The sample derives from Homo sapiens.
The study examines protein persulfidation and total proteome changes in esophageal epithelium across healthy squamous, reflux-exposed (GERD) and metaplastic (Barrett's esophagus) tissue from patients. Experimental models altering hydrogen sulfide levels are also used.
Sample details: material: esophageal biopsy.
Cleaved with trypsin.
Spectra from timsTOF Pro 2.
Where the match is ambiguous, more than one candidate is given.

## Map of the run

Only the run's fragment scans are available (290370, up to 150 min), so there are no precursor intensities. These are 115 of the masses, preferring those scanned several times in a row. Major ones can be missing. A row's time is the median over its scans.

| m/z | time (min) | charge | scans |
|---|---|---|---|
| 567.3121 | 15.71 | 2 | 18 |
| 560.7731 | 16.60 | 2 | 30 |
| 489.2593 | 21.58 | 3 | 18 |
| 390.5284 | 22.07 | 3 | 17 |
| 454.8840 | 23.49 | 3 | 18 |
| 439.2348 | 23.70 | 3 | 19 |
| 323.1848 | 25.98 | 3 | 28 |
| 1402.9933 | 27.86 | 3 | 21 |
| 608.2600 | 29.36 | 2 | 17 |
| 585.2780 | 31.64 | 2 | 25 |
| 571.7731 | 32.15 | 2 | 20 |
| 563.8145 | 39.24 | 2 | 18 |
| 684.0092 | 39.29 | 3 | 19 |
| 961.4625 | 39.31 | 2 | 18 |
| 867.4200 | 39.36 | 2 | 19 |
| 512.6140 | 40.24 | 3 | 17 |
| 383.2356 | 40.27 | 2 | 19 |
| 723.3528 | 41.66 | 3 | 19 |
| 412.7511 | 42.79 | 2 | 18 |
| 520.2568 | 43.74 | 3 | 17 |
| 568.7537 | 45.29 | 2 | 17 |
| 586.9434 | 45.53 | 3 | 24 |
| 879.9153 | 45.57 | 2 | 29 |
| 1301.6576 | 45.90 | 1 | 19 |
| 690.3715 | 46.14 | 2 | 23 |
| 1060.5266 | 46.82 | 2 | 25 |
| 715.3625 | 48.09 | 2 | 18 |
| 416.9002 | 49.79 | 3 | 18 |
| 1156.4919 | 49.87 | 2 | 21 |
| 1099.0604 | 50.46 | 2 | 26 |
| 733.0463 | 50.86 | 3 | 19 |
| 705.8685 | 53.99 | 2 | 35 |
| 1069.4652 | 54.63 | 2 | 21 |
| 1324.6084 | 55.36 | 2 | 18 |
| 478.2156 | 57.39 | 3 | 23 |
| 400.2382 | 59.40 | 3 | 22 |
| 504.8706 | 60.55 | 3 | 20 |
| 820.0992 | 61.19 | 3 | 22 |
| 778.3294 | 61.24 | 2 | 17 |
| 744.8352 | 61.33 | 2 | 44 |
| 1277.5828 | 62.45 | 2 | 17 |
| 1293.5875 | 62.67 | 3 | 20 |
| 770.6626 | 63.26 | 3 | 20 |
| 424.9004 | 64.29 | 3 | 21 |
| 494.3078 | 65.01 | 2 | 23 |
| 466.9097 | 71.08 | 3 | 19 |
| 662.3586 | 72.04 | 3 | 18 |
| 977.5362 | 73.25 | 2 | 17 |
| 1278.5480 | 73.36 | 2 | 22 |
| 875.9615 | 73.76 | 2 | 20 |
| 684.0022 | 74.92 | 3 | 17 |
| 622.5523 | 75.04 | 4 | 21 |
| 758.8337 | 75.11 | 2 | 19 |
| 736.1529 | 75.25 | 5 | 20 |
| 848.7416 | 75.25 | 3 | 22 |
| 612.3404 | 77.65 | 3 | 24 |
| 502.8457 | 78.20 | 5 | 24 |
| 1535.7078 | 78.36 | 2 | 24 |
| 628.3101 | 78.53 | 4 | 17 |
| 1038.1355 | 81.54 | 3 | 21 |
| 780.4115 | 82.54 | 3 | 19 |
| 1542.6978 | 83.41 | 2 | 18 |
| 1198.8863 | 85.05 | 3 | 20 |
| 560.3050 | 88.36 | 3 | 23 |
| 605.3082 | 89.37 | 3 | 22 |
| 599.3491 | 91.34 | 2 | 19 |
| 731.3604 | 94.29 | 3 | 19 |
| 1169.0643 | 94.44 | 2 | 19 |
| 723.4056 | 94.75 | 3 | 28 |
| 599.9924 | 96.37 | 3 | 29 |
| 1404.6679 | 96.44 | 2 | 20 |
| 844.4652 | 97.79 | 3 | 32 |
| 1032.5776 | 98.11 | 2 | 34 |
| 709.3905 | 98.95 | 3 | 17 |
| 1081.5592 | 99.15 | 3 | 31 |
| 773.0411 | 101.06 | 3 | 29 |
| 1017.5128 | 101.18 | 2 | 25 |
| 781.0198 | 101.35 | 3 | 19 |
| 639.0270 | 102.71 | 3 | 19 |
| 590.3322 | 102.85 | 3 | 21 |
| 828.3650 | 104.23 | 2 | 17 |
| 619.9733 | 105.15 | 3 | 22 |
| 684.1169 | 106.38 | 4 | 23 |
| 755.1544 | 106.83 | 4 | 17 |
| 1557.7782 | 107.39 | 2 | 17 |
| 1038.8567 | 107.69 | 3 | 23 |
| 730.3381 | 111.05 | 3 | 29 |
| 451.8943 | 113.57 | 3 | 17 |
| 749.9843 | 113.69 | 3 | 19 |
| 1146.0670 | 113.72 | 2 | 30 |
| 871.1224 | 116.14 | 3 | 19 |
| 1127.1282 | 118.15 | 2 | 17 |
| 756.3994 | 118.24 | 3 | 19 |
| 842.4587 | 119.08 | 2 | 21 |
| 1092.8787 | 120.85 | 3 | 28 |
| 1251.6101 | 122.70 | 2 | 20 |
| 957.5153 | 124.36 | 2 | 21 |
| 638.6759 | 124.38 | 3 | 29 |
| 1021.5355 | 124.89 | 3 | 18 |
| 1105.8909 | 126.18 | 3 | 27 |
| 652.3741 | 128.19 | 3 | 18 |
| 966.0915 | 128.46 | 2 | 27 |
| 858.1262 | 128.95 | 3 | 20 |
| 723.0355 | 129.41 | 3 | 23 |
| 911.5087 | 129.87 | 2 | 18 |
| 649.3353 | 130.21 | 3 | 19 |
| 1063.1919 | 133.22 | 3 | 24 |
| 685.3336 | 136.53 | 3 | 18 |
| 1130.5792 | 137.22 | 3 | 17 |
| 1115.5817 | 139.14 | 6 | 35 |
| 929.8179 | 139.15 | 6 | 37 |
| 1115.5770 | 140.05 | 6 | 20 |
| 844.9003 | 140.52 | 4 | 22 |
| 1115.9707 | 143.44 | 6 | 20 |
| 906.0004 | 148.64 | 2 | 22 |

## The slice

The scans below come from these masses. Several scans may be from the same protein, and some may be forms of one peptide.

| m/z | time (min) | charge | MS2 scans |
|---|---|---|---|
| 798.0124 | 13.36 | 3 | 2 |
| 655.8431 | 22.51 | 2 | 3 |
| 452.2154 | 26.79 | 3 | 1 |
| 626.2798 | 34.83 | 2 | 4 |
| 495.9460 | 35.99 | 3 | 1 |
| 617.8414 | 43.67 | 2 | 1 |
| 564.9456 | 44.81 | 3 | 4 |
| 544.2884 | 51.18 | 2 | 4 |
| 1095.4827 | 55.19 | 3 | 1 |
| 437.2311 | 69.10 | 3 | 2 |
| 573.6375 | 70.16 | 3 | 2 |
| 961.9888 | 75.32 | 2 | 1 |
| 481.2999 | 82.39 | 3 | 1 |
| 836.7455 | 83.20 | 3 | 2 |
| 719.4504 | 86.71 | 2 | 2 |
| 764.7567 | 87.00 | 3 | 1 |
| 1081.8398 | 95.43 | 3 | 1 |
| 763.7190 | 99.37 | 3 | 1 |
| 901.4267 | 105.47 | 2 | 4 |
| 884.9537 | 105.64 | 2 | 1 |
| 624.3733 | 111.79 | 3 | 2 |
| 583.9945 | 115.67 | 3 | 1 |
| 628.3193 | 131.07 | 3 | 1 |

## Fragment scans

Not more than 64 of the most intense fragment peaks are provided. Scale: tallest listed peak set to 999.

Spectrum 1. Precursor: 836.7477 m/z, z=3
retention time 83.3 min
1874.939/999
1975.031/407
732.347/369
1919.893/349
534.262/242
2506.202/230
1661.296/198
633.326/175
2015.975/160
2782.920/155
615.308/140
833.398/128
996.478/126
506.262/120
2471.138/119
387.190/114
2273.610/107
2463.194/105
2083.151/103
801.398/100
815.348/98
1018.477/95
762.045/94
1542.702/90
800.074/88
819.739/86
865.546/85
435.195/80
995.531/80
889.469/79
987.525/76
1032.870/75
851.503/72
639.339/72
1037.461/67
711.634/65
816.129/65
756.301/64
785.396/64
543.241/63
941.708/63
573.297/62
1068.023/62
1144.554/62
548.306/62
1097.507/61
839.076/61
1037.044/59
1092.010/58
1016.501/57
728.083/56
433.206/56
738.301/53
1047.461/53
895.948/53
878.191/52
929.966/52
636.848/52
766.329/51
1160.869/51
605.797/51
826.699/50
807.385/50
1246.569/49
Peptide: unassigned

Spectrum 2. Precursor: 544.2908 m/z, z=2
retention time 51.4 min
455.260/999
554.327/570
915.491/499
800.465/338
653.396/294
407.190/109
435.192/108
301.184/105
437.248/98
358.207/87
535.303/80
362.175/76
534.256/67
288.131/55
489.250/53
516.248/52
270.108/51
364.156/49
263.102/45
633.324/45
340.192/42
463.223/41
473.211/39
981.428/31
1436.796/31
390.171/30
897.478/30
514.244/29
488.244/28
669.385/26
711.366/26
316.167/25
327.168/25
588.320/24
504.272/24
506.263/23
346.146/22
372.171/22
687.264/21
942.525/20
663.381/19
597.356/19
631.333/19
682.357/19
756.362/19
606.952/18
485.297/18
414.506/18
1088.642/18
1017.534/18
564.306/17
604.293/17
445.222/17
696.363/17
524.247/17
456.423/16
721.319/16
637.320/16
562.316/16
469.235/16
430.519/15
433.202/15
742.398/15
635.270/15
Peptide: ATDFVVPGPGK, probability 99%
Protein: Isocitrate dehydrogenase [NADP] cytoplasmic (IDH1, O75874)
Peak labels:
* 263.102 = int(DF)
* 270.108 = b3-H2O
* 301.184 = y3
* 358.207 = y4
* 407.190 = a4
* 435.192 = b4
* 455.260 = y5
* 506.263 = a5
* 516.248 = b5-H2O
* 534.256 = b5
* 554.327 = y6
* 633.324 = b6
* 653.396 = y7
* 800.465 = y8
* 897.478 = y9-H2O
* 915.491 = y9

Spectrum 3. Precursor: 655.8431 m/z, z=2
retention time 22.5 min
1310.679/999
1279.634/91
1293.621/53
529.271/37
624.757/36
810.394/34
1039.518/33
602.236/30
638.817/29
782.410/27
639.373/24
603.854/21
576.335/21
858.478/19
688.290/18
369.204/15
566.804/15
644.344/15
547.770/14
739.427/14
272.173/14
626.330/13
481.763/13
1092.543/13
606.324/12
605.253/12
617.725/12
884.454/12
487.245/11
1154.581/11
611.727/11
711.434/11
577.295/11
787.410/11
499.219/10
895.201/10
Peptide: SLRPGGDAREPR, probability 60%; none of these, probability 40%
Protein: Isoform 2 of Disks large homolog 3 (DLG3, Q92796-2), if the peptide is right
Peak labels:
* 272.173 = y2
* 1039.518 = b10

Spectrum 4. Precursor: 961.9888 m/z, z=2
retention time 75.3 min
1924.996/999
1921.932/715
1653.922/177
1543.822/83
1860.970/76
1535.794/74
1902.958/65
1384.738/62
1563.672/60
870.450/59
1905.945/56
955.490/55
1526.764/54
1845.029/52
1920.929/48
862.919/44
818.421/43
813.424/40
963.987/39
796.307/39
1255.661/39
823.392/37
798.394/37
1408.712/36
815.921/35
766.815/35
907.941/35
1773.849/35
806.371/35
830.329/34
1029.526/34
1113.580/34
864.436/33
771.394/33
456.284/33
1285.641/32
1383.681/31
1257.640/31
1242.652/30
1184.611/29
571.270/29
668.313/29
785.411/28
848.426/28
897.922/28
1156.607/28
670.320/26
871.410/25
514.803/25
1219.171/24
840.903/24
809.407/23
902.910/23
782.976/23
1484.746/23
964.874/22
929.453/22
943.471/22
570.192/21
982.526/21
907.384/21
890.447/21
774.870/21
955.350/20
Peptide: DKVLTAEELNAAQTSVAY, probability 65%; none of these, probability 35%
Protein: Arginine--tRNA ligase, cytoplasmic (RARS1, P54136), if the peptide is right
Peak labels:
* 456.284 = b4
* 668.313 = y6
* 982.526 = b9-NH3
* 1113.580 = b10
* 1184.611 = b11
* 1255.661 = b12
* 1484.746 = b14

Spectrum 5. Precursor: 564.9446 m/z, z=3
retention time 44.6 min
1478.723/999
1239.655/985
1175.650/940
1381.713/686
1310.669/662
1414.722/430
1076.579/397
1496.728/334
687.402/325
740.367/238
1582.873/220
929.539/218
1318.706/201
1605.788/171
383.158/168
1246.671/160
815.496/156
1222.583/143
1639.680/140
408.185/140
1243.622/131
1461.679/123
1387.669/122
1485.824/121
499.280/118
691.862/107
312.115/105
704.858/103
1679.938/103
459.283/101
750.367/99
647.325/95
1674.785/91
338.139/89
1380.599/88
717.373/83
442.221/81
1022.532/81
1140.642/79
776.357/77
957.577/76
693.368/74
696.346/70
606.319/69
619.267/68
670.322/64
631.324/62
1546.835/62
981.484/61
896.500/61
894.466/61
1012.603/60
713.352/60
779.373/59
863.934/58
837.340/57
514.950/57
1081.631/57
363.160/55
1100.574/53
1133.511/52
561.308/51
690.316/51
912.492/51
Peptide: no reliable match

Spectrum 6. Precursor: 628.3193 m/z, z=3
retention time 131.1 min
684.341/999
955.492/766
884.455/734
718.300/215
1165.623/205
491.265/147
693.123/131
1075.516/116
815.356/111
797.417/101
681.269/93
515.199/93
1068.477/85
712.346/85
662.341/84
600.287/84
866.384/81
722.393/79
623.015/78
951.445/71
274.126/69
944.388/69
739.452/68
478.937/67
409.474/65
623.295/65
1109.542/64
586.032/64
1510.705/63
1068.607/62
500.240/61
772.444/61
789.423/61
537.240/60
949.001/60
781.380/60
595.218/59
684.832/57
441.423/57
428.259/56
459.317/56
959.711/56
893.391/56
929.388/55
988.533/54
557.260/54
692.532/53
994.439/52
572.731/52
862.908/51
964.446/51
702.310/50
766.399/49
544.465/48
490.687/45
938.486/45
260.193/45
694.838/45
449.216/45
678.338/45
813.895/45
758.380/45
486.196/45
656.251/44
Peptide: GQETSTNPIASIFAW(+3.99)TR, probability 35%; none of these, probability 65%
Protein: Isocitrate dehydrogenase [NADP] cytoplasmic (IDH1, O75874), if the peptide is right
Peak labels:
* 449.216 = y3-NH3
* 684.341 = y5
* 718.300 = b7
* 797.417 = y6
* 815.356 = b8
* 884.455 = y7
* 938.486 = y8-NH3
* 955.492 = y8
* 1068.477 = b11-H2O
* 1165.623 = y10

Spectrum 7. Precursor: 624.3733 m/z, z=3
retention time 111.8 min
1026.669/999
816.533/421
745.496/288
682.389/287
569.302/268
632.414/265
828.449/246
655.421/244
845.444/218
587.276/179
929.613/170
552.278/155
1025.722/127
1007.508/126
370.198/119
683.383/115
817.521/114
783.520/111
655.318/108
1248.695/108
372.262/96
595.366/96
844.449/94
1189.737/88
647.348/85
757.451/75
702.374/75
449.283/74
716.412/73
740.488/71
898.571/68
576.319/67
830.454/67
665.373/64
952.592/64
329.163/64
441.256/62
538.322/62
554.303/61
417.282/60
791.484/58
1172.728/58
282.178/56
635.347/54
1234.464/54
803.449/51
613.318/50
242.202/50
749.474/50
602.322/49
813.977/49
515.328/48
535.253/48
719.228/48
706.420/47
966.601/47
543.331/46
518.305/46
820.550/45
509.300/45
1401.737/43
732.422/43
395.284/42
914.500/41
Peptide: LQQAQLYPIAIFIKPK, probability 99%
Protein: Isoform 2 of Disks large homolog 3 (DLG3, Q92796-2) (or a close relative)
Peak labels:
* 372.262 = y3
* 552.278 = b5-NH3
* 569.302 = b5
* 595.366 = y10++
* 632.414 = y5
* 655.421 = int(PIAIFI)
* 665.373 = b6-NH3
* 682.389 = b6
* 745.496 = y6
* 816.533 = y7
* 845.444 = b7
* 929.613 = y8
* 1026.669 = y9
* 1172.728 = y10-NH3
* 1189.737 = y10

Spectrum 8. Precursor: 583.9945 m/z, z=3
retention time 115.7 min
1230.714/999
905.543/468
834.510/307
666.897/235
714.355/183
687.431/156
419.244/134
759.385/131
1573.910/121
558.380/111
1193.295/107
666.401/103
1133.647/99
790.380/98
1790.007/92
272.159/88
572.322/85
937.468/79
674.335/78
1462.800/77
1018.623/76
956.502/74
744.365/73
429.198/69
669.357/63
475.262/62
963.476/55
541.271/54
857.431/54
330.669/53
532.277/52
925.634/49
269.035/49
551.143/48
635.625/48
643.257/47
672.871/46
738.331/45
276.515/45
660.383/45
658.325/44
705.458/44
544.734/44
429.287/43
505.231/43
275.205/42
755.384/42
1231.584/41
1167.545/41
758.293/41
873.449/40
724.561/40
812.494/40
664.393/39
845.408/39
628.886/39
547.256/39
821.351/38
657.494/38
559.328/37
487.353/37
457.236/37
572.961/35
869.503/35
Peptide: TGLFTPDLAFEAIVKK, probability 99%
Protein: Dynamin-2 (DNM2, P50570)
Peak labels:
* 272.159 = b3
* 275.205 = y2
* 487.353 = y4
* 687.431 = y6
* 714.355 = b7-H2O
* 834.510 = y7
* 905.543 = y8
* 1018.623 = y9
* 1133.647 = y10
* 1230.714 = y11
* 1573.910 = y14-H2O

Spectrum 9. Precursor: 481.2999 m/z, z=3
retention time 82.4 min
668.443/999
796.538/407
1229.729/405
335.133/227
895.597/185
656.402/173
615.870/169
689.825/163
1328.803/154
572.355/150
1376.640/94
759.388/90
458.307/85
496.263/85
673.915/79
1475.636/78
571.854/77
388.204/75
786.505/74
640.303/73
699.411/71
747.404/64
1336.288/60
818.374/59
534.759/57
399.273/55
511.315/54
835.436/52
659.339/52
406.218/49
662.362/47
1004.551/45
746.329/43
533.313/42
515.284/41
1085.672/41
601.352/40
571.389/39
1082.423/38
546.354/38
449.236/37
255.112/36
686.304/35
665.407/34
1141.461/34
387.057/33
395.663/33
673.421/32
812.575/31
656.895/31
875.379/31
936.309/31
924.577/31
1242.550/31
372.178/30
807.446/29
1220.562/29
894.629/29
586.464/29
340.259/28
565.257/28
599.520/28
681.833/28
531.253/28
Peptide: LVSGW(+3.99)VKPIIIGR, probability 90%
Protein: Isocitrate dehydrogenase [NADP] cytoplasmic (IDH1, O75874)
Peak labels:
* 335.133 = int(SGW(+3.99))
* 340.259 = int(III)
* 458.307 = y4
* 571.389 = y5
* 571.854 = y10++
* 668.443 = y6
* 796.538 = y7
* 895.597 = y8
* 1085.672 = y9
* 1229.729 = y11
* 1328.803 = y12

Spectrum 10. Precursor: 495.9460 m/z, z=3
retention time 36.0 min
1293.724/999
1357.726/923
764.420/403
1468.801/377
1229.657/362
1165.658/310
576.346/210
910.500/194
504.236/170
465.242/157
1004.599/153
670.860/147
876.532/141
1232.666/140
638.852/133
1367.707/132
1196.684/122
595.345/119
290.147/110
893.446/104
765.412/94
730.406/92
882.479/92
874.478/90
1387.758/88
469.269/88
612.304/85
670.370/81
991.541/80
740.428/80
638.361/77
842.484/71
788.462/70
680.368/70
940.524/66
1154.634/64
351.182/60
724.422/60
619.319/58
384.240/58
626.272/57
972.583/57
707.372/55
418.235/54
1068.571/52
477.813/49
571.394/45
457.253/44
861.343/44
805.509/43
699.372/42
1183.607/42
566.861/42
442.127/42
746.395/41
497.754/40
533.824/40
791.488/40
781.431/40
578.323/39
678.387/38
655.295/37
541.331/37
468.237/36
Peptide: KQVRPM(+15.99)LLVDDR, probability 45%; none of these, probability 55%
Protein: Haloacid dehalogenase-like hydrolase domain-containing protein 2 (HDHD2, Q9H0R4), if the peptide is right
Peak labels:
* 290.147 = y2
* 504.236 = y4
* 541.331 = b9++
* 670.370 = y11-H2O++
* 670.860 = y11-NH3++
* 730.406 = y6
* 805.509 = b7-CH4SO
* 910.500 = y8-CH4SO
* 1196.684 = b10
* 1229.657 = y10
* 1293.724 = b11-H2O
* 1357.726 = y11

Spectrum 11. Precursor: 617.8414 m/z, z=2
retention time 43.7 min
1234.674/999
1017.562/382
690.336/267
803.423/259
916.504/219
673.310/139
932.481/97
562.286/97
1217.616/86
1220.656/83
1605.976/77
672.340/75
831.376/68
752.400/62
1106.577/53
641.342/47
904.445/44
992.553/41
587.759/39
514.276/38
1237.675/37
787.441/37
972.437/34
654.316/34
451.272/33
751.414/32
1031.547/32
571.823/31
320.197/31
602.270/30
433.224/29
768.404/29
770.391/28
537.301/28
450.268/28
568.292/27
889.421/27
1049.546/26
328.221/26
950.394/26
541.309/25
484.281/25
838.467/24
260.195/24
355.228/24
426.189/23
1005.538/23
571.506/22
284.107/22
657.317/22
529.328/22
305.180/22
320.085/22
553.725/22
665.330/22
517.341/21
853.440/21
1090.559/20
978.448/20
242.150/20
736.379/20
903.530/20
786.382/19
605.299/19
Peptide: KGGPGSTLSFVGK, probability 90%
Protein: Telomerase RNA component interacting RNase (TRIR, Q9BQ61)
Peak labels:
* 450.268 = y4
* 537.301 = y5
* 838.467 = y8
* 932.481 = b10
* 1031.547 = b11
* 1049.546 = y11
* 1106.577 = y12
* 1234.674 = parent

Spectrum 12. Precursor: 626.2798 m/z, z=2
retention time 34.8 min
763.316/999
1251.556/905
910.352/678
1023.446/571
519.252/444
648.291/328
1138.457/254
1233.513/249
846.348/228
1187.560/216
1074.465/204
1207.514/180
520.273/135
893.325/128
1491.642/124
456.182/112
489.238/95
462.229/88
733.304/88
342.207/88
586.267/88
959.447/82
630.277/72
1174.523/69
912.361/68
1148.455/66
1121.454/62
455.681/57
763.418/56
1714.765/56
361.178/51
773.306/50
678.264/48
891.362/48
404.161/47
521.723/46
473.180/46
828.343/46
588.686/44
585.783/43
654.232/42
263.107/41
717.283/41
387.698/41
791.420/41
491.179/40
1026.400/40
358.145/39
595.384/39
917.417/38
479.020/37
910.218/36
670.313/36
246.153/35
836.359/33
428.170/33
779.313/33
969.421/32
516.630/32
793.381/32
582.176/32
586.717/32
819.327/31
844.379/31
Peptide: LDLM(+15.99)DEGTDAR, probability 99%
Protein: Dynamin-2 (DNM2, P50570) (or a close relative)
Peak labels:
* 246.153 = y2
* 342.207 = b3
* 361.178 = y3
* 455.681 = y8++
* 462.229 = y4
* 489.238 = b4
* 491.179 = int(DLM(+15.99)D)
* 519.252 = y5
* 630.277 = y6-H2O
* 648.291 = y6
* 733.304 = b6
* 763.316 = y7
* 891.362 = b8
* 893.325 = y8-NH3
* 910.352 = y8
* 1023.446 = y9
* 1074.465 = y10-CH4SO
* 1121.454 = y10-NH3
* 1138.457 = y10

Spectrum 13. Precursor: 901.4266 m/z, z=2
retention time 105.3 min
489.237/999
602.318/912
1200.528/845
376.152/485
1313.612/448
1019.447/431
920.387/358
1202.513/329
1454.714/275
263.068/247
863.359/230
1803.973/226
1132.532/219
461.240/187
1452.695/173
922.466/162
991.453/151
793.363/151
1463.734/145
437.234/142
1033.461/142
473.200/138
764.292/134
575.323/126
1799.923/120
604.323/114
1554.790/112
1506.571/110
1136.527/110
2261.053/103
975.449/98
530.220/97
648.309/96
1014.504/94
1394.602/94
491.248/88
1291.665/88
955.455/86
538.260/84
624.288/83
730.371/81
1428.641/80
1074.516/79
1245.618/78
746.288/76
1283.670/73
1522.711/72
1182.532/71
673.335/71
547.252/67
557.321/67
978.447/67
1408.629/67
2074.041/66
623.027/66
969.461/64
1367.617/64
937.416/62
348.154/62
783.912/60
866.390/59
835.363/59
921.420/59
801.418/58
Peptide: none found

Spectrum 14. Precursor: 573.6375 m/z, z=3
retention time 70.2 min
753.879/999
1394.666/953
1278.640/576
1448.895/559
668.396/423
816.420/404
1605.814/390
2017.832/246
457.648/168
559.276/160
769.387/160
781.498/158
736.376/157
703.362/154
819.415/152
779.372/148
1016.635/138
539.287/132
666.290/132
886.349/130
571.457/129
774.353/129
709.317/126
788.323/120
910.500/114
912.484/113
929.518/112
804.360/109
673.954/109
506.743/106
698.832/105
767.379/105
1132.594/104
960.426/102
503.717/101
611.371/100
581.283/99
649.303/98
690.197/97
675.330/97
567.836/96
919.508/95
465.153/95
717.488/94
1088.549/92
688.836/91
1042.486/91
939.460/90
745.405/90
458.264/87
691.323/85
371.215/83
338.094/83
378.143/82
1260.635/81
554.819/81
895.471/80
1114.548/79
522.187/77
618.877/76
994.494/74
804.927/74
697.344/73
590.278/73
Peptide: IVIDFDSINSRPSQK, probability 99%
Protein: Deoxycytidylate deaminase (DCTD, P32321)
Peak labels:
* 688.836 = y12-NH3++
* 697.344 = y12++
* 703.362 = b6
* 753.879 = y13++
* 816.420 = y7
* 912.484 = y8-NH3
* 929.518 = y8
* 1114.548 = y10-NH3
* 1260.635 = b11
* 1278.640 = y11
* 1605.814 = y14

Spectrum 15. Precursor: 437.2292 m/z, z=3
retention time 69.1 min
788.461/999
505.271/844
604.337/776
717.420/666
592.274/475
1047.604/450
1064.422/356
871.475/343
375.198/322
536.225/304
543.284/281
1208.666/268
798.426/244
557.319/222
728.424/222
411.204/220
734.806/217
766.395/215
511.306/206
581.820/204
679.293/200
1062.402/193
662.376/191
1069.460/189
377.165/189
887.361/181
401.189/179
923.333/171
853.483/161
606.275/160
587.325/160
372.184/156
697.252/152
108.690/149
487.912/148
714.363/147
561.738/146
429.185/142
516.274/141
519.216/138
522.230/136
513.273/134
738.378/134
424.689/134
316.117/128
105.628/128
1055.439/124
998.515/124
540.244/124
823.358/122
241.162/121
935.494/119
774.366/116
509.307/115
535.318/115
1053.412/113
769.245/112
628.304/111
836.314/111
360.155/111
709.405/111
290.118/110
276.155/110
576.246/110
Peptide: FNLM(+15.99)AIVSDRK, probability 90%
Protein: Ubiquitin carboxyl-terminal hydrolase isozyme L5 (UCHL5, Q9Y5K5)
Peak labels:
* 375.198 = b3
* 505.271 = y4
* 516.274 = y9-NH3++
* 522.230 = b4
* 576.246 = b5-NH3
* 581.820 = y10++
* 604.337 = y5
* 717.420 = y6
* 788.461 = y7
* 935.494 = y8

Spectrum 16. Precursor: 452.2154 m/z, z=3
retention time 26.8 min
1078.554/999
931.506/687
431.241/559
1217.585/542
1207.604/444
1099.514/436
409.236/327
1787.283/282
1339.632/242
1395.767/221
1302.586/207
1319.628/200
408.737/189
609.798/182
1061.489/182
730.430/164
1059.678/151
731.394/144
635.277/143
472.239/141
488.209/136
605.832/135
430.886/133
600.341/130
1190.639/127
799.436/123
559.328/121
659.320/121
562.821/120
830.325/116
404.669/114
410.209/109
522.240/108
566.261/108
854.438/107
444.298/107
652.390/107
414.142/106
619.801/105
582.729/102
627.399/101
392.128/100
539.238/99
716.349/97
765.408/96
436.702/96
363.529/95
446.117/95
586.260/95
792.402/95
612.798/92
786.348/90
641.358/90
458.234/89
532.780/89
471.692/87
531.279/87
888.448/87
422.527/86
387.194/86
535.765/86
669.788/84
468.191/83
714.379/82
Peptide: M(+15.99)EFDEKDLRR, probability 99%
Protein: Dynamin-2 (DNM2, P50570)
Peak labels:
* 408.737 = y6++
* 430.886 = parent-CH4SO+++
* 444.298 = y3
* 531.279 = y8-NH3++
* 559.328 = y4
* 799.436 = y6-NH3
* 931.506 = y7
* 1078.554 = y8
* 1207.604 = y9

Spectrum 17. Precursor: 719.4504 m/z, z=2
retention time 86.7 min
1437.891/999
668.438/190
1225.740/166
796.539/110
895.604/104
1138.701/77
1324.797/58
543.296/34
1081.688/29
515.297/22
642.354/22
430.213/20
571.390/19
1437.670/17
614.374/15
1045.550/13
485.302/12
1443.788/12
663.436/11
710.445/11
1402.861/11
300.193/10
Against scan 9, the neutral mass is about 3.99 Da lighter. Shared peaks include that scan's y5, y6, y7 and y8. Shifted by that mass: that scan's y9 to 1081.688, y11 to 1225.740, y12 to 1324.797.
Peptide: LVSGWVKPIIIGR, probability 99%
Protein: Isocitrate dehydrogenase [NADP] cytoplasmic (IDH1, O75874)
Peak labels:
* 300.193 = b3
* 515.297 = a5
* 543.296 = b5
* 571.390 = y5
* 642.354 = b6
* 668.438 = y6
* 710.445 = parent-H2O++
* 796.539 = y7
* 895.604 = y8
* 1081.688 = y9
* 1138.701 = y10
* 1225.740 = y11
* 1324.797 = y12
* 1437.891 = parent

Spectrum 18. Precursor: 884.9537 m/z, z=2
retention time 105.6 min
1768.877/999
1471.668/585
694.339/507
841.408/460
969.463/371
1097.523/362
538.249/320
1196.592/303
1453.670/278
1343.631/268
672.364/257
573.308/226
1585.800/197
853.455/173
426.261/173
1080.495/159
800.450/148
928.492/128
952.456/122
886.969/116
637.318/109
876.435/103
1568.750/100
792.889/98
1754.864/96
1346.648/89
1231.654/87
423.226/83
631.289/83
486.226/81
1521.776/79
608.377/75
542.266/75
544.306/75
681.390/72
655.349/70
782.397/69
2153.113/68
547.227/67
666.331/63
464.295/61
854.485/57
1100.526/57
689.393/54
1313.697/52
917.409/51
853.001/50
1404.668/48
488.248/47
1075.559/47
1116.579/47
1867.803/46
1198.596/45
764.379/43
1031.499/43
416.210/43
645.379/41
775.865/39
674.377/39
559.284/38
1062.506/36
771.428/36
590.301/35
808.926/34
Peptide: ALLQM(+15.99)VQQFGVDFEK, probability 99%
Protein: Dynamin-2 (DNM2, P50570)
Peak labels:
* 423.226 = y3
* 538.249 = y4
* 573.308 = b5
* 608.377 = b6-CH4SO
* 637.318 = y5
* 655.349 = b6-NH3
* 694.339 = y6
* 792.889 = y13++
* 841.408 = y7
* 876.435 = parent-NH3++
* 928.492 = b8
* 969.463 = y8
* 1075.559 = b9
* 1080.495 = y9-NH3
* 1097.523 = y9
* 1196.592 = y10
* 1231.654 = b11
* 1343.631 = y11
* 1453.670 = y12-H2O

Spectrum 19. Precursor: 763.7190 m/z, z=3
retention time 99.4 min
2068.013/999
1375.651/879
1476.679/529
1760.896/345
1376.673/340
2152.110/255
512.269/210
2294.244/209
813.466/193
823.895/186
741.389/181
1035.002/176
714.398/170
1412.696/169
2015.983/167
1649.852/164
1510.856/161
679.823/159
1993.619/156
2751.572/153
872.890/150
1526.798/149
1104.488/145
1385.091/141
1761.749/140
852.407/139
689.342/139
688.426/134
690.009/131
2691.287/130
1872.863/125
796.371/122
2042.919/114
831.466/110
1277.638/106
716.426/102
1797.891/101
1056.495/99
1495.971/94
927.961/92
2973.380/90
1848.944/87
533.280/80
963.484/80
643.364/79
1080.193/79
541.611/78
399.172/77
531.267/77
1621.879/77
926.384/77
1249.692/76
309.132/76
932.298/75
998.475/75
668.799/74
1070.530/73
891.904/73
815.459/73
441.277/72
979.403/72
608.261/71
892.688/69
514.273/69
Peptide: ESSLILAVTPANM(+15.99)DLANSDALK, probability 60%; none of these, probability 40%
Protein: Dynamin-2 (DNM2, P50570), if the peptide is right
Peak labels:
* 512.269 = b5-H2O
* 533.280 = y5
* 643.364 = b6
* 679.823 = y13-NH3++
* 714.398 = b7
* 813.466 = b8
* 823.895 = y16++
* 831.466 = y8
* 927.961 = y18-H2O++
* 1375.651 = y13
* 1412.696 = y14-CH4SO
* 1476.679 = y14

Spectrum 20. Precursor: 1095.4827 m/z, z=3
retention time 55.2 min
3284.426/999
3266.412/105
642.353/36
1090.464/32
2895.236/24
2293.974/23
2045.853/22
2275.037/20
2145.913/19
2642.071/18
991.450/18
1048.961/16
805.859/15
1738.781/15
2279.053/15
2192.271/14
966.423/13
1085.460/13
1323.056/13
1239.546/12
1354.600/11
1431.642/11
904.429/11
Peptide: AGVYPEKDQAENEDGAQENTFSM(+15.99)DPQLER, probability 90%
Protein: Dynamin-2 (DNM2, P50570)
Peak labels:
* 642.353 = y5
* 805.859 = y13++
* 904.429 = y7
* 966.423 = b18++
* 991.450 = y8
* 1048.961 = y18++
* 1239.546 = y10
* 1431.642 = b13
* 1738.781 = y15
* 2045.853 = b19
* 2293.974 = b21
* 3284.426 = parent

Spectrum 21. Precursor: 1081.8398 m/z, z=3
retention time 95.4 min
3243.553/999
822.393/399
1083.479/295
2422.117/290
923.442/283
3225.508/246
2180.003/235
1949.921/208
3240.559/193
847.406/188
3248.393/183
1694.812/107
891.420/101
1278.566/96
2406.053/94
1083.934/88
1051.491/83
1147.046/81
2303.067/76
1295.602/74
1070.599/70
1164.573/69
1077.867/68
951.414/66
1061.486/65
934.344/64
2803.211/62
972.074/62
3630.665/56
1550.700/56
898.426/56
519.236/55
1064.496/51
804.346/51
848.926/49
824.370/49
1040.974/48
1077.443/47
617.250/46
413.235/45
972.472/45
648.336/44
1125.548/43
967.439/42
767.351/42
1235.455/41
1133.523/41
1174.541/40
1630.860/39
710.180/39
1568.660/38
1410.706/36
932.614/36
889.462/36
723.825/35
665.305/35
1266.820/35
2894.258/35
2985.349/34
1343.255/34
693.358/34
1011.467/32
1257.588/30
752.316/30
Peptide: VASSSSGNNFLSGSPASPM(+15.99)GDILQTPQFQM(+15.99)R, probability 90%
Protein: Nuclear mitotic apparatus protein 1 (NUMA1, Q14980)
Peak labels:
* 519.236 = b6
* 804.346 = b9
* 822.393 = y6
* 847.406 = y14++
* 923.442 = y7
* 951.414 = b10
* 1051.491 = y8
* 1064.496 = b11
* 1133.523 = b12-H2O
* 1147.046 = y21++
* 1164.573 = y9
* 1278.566 = b14-NH3
* 1295.602 = b14
* 1550.700 = b17
* 2180.003 = y20
* 2303.067 = b24-H2O
* 2422.117 = b25

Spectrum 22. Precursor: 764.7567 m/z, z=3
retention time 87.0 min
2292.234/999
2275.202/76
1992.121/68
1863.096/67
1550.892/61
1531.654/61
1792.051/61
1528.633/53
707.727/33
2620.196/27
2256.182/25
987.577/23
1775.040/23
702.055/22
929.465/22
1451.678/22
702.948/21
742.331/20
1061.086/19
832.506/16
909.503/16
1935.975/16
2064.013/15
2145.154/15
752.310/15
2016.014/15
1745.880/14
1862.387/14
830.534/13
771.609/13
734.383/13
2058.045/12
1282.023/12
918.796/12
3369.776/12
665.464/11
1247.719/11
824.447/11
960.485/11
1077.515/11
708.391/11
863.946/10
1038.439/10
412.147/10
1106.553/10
Peptide: GNEEAQIFRPLKFNTTSVIK, probability 90%
Protein: 116 kDa U5 small nuclear ribonucleoprotein component (EFTUD2, Q15029)
Peak labels:
* 412.147 = b4-H2O
* 707.727 = y18+++
* 742.331 = b7
* 832.506 = y14++
* 909.503 = y8
* 987.577 = y17-H2O++
* 1061.086 = y18++
* 1247.719 = y11
* 1550.892 = y13
* 1745.880 = b15
* 1775.040 = y15-NH3
* 1792.051 = y15
* 1863.096 = y16
* 1992.121 = y17
* 2016.014 = b18-NH3
* 2292.234 = parent

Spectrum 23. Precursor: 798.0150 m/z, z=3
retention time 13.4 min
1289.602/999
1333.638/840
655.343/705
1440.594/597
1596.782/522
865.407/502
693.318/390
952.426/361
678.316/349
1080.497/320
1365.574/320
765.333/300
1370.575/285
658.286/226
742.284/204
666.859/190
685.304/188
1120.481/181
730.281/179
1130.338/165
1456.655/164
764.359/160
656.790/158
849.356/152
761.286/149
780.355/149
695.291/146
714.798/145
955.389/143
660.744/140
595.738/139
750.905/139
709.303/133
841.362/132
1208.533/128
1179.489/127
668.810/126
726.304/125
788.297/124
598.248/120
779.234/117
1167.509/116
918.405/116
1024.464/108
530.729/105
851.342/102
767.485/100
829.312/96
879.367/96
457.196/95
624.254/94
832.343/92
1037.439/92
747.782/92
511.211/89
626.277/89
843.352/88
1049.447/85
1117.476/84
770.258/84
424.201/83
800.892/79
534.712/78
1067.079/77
Peptide: ASTATNSESSTTSSGASTATNSESR, probability 90%
Protein: Mucin-21 (MUC21, Q5SSG8)
Peak labels:
* 424.201 = y8-H2O++
* 678.316 = y14++
* 693.318 = y6
* 764.359 = y7
* 832.343 = b9-NH3
* 849.356 = b9
* 865.407 = y8
* 952.426 = y9
* 1037.439 = b11
* 1080.497 = y11
* 1117.476 = y23++
* 1120.481 = b12-H2O
* 1167.509 = y12
* 1440.594 = b16
* 1456.655 = y15

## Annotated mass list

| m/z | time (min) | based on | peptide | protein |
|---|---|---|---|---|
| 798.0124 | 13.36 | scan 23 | ASTATNSESSTTSSGASTATNSESR | MUC21 |
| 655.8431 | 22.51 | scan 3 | SLRPGGDAREPR (uncertain) | DLG3, if the peptide is right |
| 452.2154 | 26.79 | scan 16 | M(+15.99)EFDEKDLRR | DNM2 |
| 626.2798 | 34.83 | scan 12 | LDLM(+15.99)DEGTDAR | DNM2 (or a close relative) |
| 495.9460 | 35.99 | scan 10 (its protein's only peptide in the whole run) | KQVRPM(+15.99)LLVDDR (only a guess) | HDHD2, if the peptide is right (rests on one peptide) |
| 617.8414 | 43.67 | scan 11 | KGGPGSTLSFVGK | TRIR |
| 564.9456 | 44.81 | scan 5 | no label | - |
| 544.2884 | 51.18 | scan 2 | ATDFVVPGPGK | IDH1 |
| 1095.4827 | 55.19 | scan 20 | AGVYPEKDQAENEDGAQENTFSM(+15.99)DPQLER | DNM2 |
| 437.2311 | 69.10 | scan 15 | FNLM(+15.99)AIVSDRK | UCHL5 |
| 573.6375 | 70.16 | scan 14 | IVIDFDSINSRPSQK | DCTD |
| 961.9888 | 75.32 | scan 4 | DKVLTAEELNAAQTSVAY (uncertain) | RARS1, if the peptide is right |
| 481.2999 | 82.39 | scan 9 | LVSGW(+3.99)VKPIIIGR | IDH1 |
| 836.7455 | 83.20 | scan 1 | no label | - |
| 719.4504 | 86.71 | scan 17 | LVSGWVKPIIIGR | IDH1 |
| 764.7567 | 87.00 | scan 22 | GNEEAQIFRPLKFNTTSVIK | EFTUD2 |
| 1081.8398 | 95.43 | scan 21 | VASSSSGNNFLSGSPASPM(+15.99)GDILQTPQFQM(+15.99)R | NUMA1 |
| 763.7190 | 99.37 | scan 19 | ESSLILAVTPANM(+15.99)DLANSDALK (uncertain) | DNM2, if the peptide is right |
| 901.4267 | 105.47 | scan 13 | no label | - |
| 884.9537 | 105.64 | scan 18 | ALLQM(+15.99)VQQFGVDFEK | DNM2 |
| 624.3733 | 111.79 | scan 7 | LQQAQLYPIAIFIKPK | DLG3 (or a close relative) |
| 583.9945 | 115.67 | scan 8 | TGLFTPDLAFEAIVKK | DNM2 |
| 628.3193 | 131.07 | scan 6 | GQETSTNPIASIFAW(+3.99)TR (only a guess) | IDH1, if the peptide is right |

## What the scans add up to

- Scans 2, 9 and 17: 2 peptides of Isocitrate dehydrogenase [NADP] cytoplasmic (IDH1, O75874). These scans cover residues 120-132 and 141-151 of its 414 residues. Scan 6 may belong here too.
- Scans 8, 12, 16, 18 and 20: 5 peptides of Dynamin-2 (DNM2, P50570). These scans cover residues 207-217, 328-342, 377-386, 400-415 and 623-651 of its 870 residues. 1 of the peptides could also come from a close relative. Scan 19 may belong here too.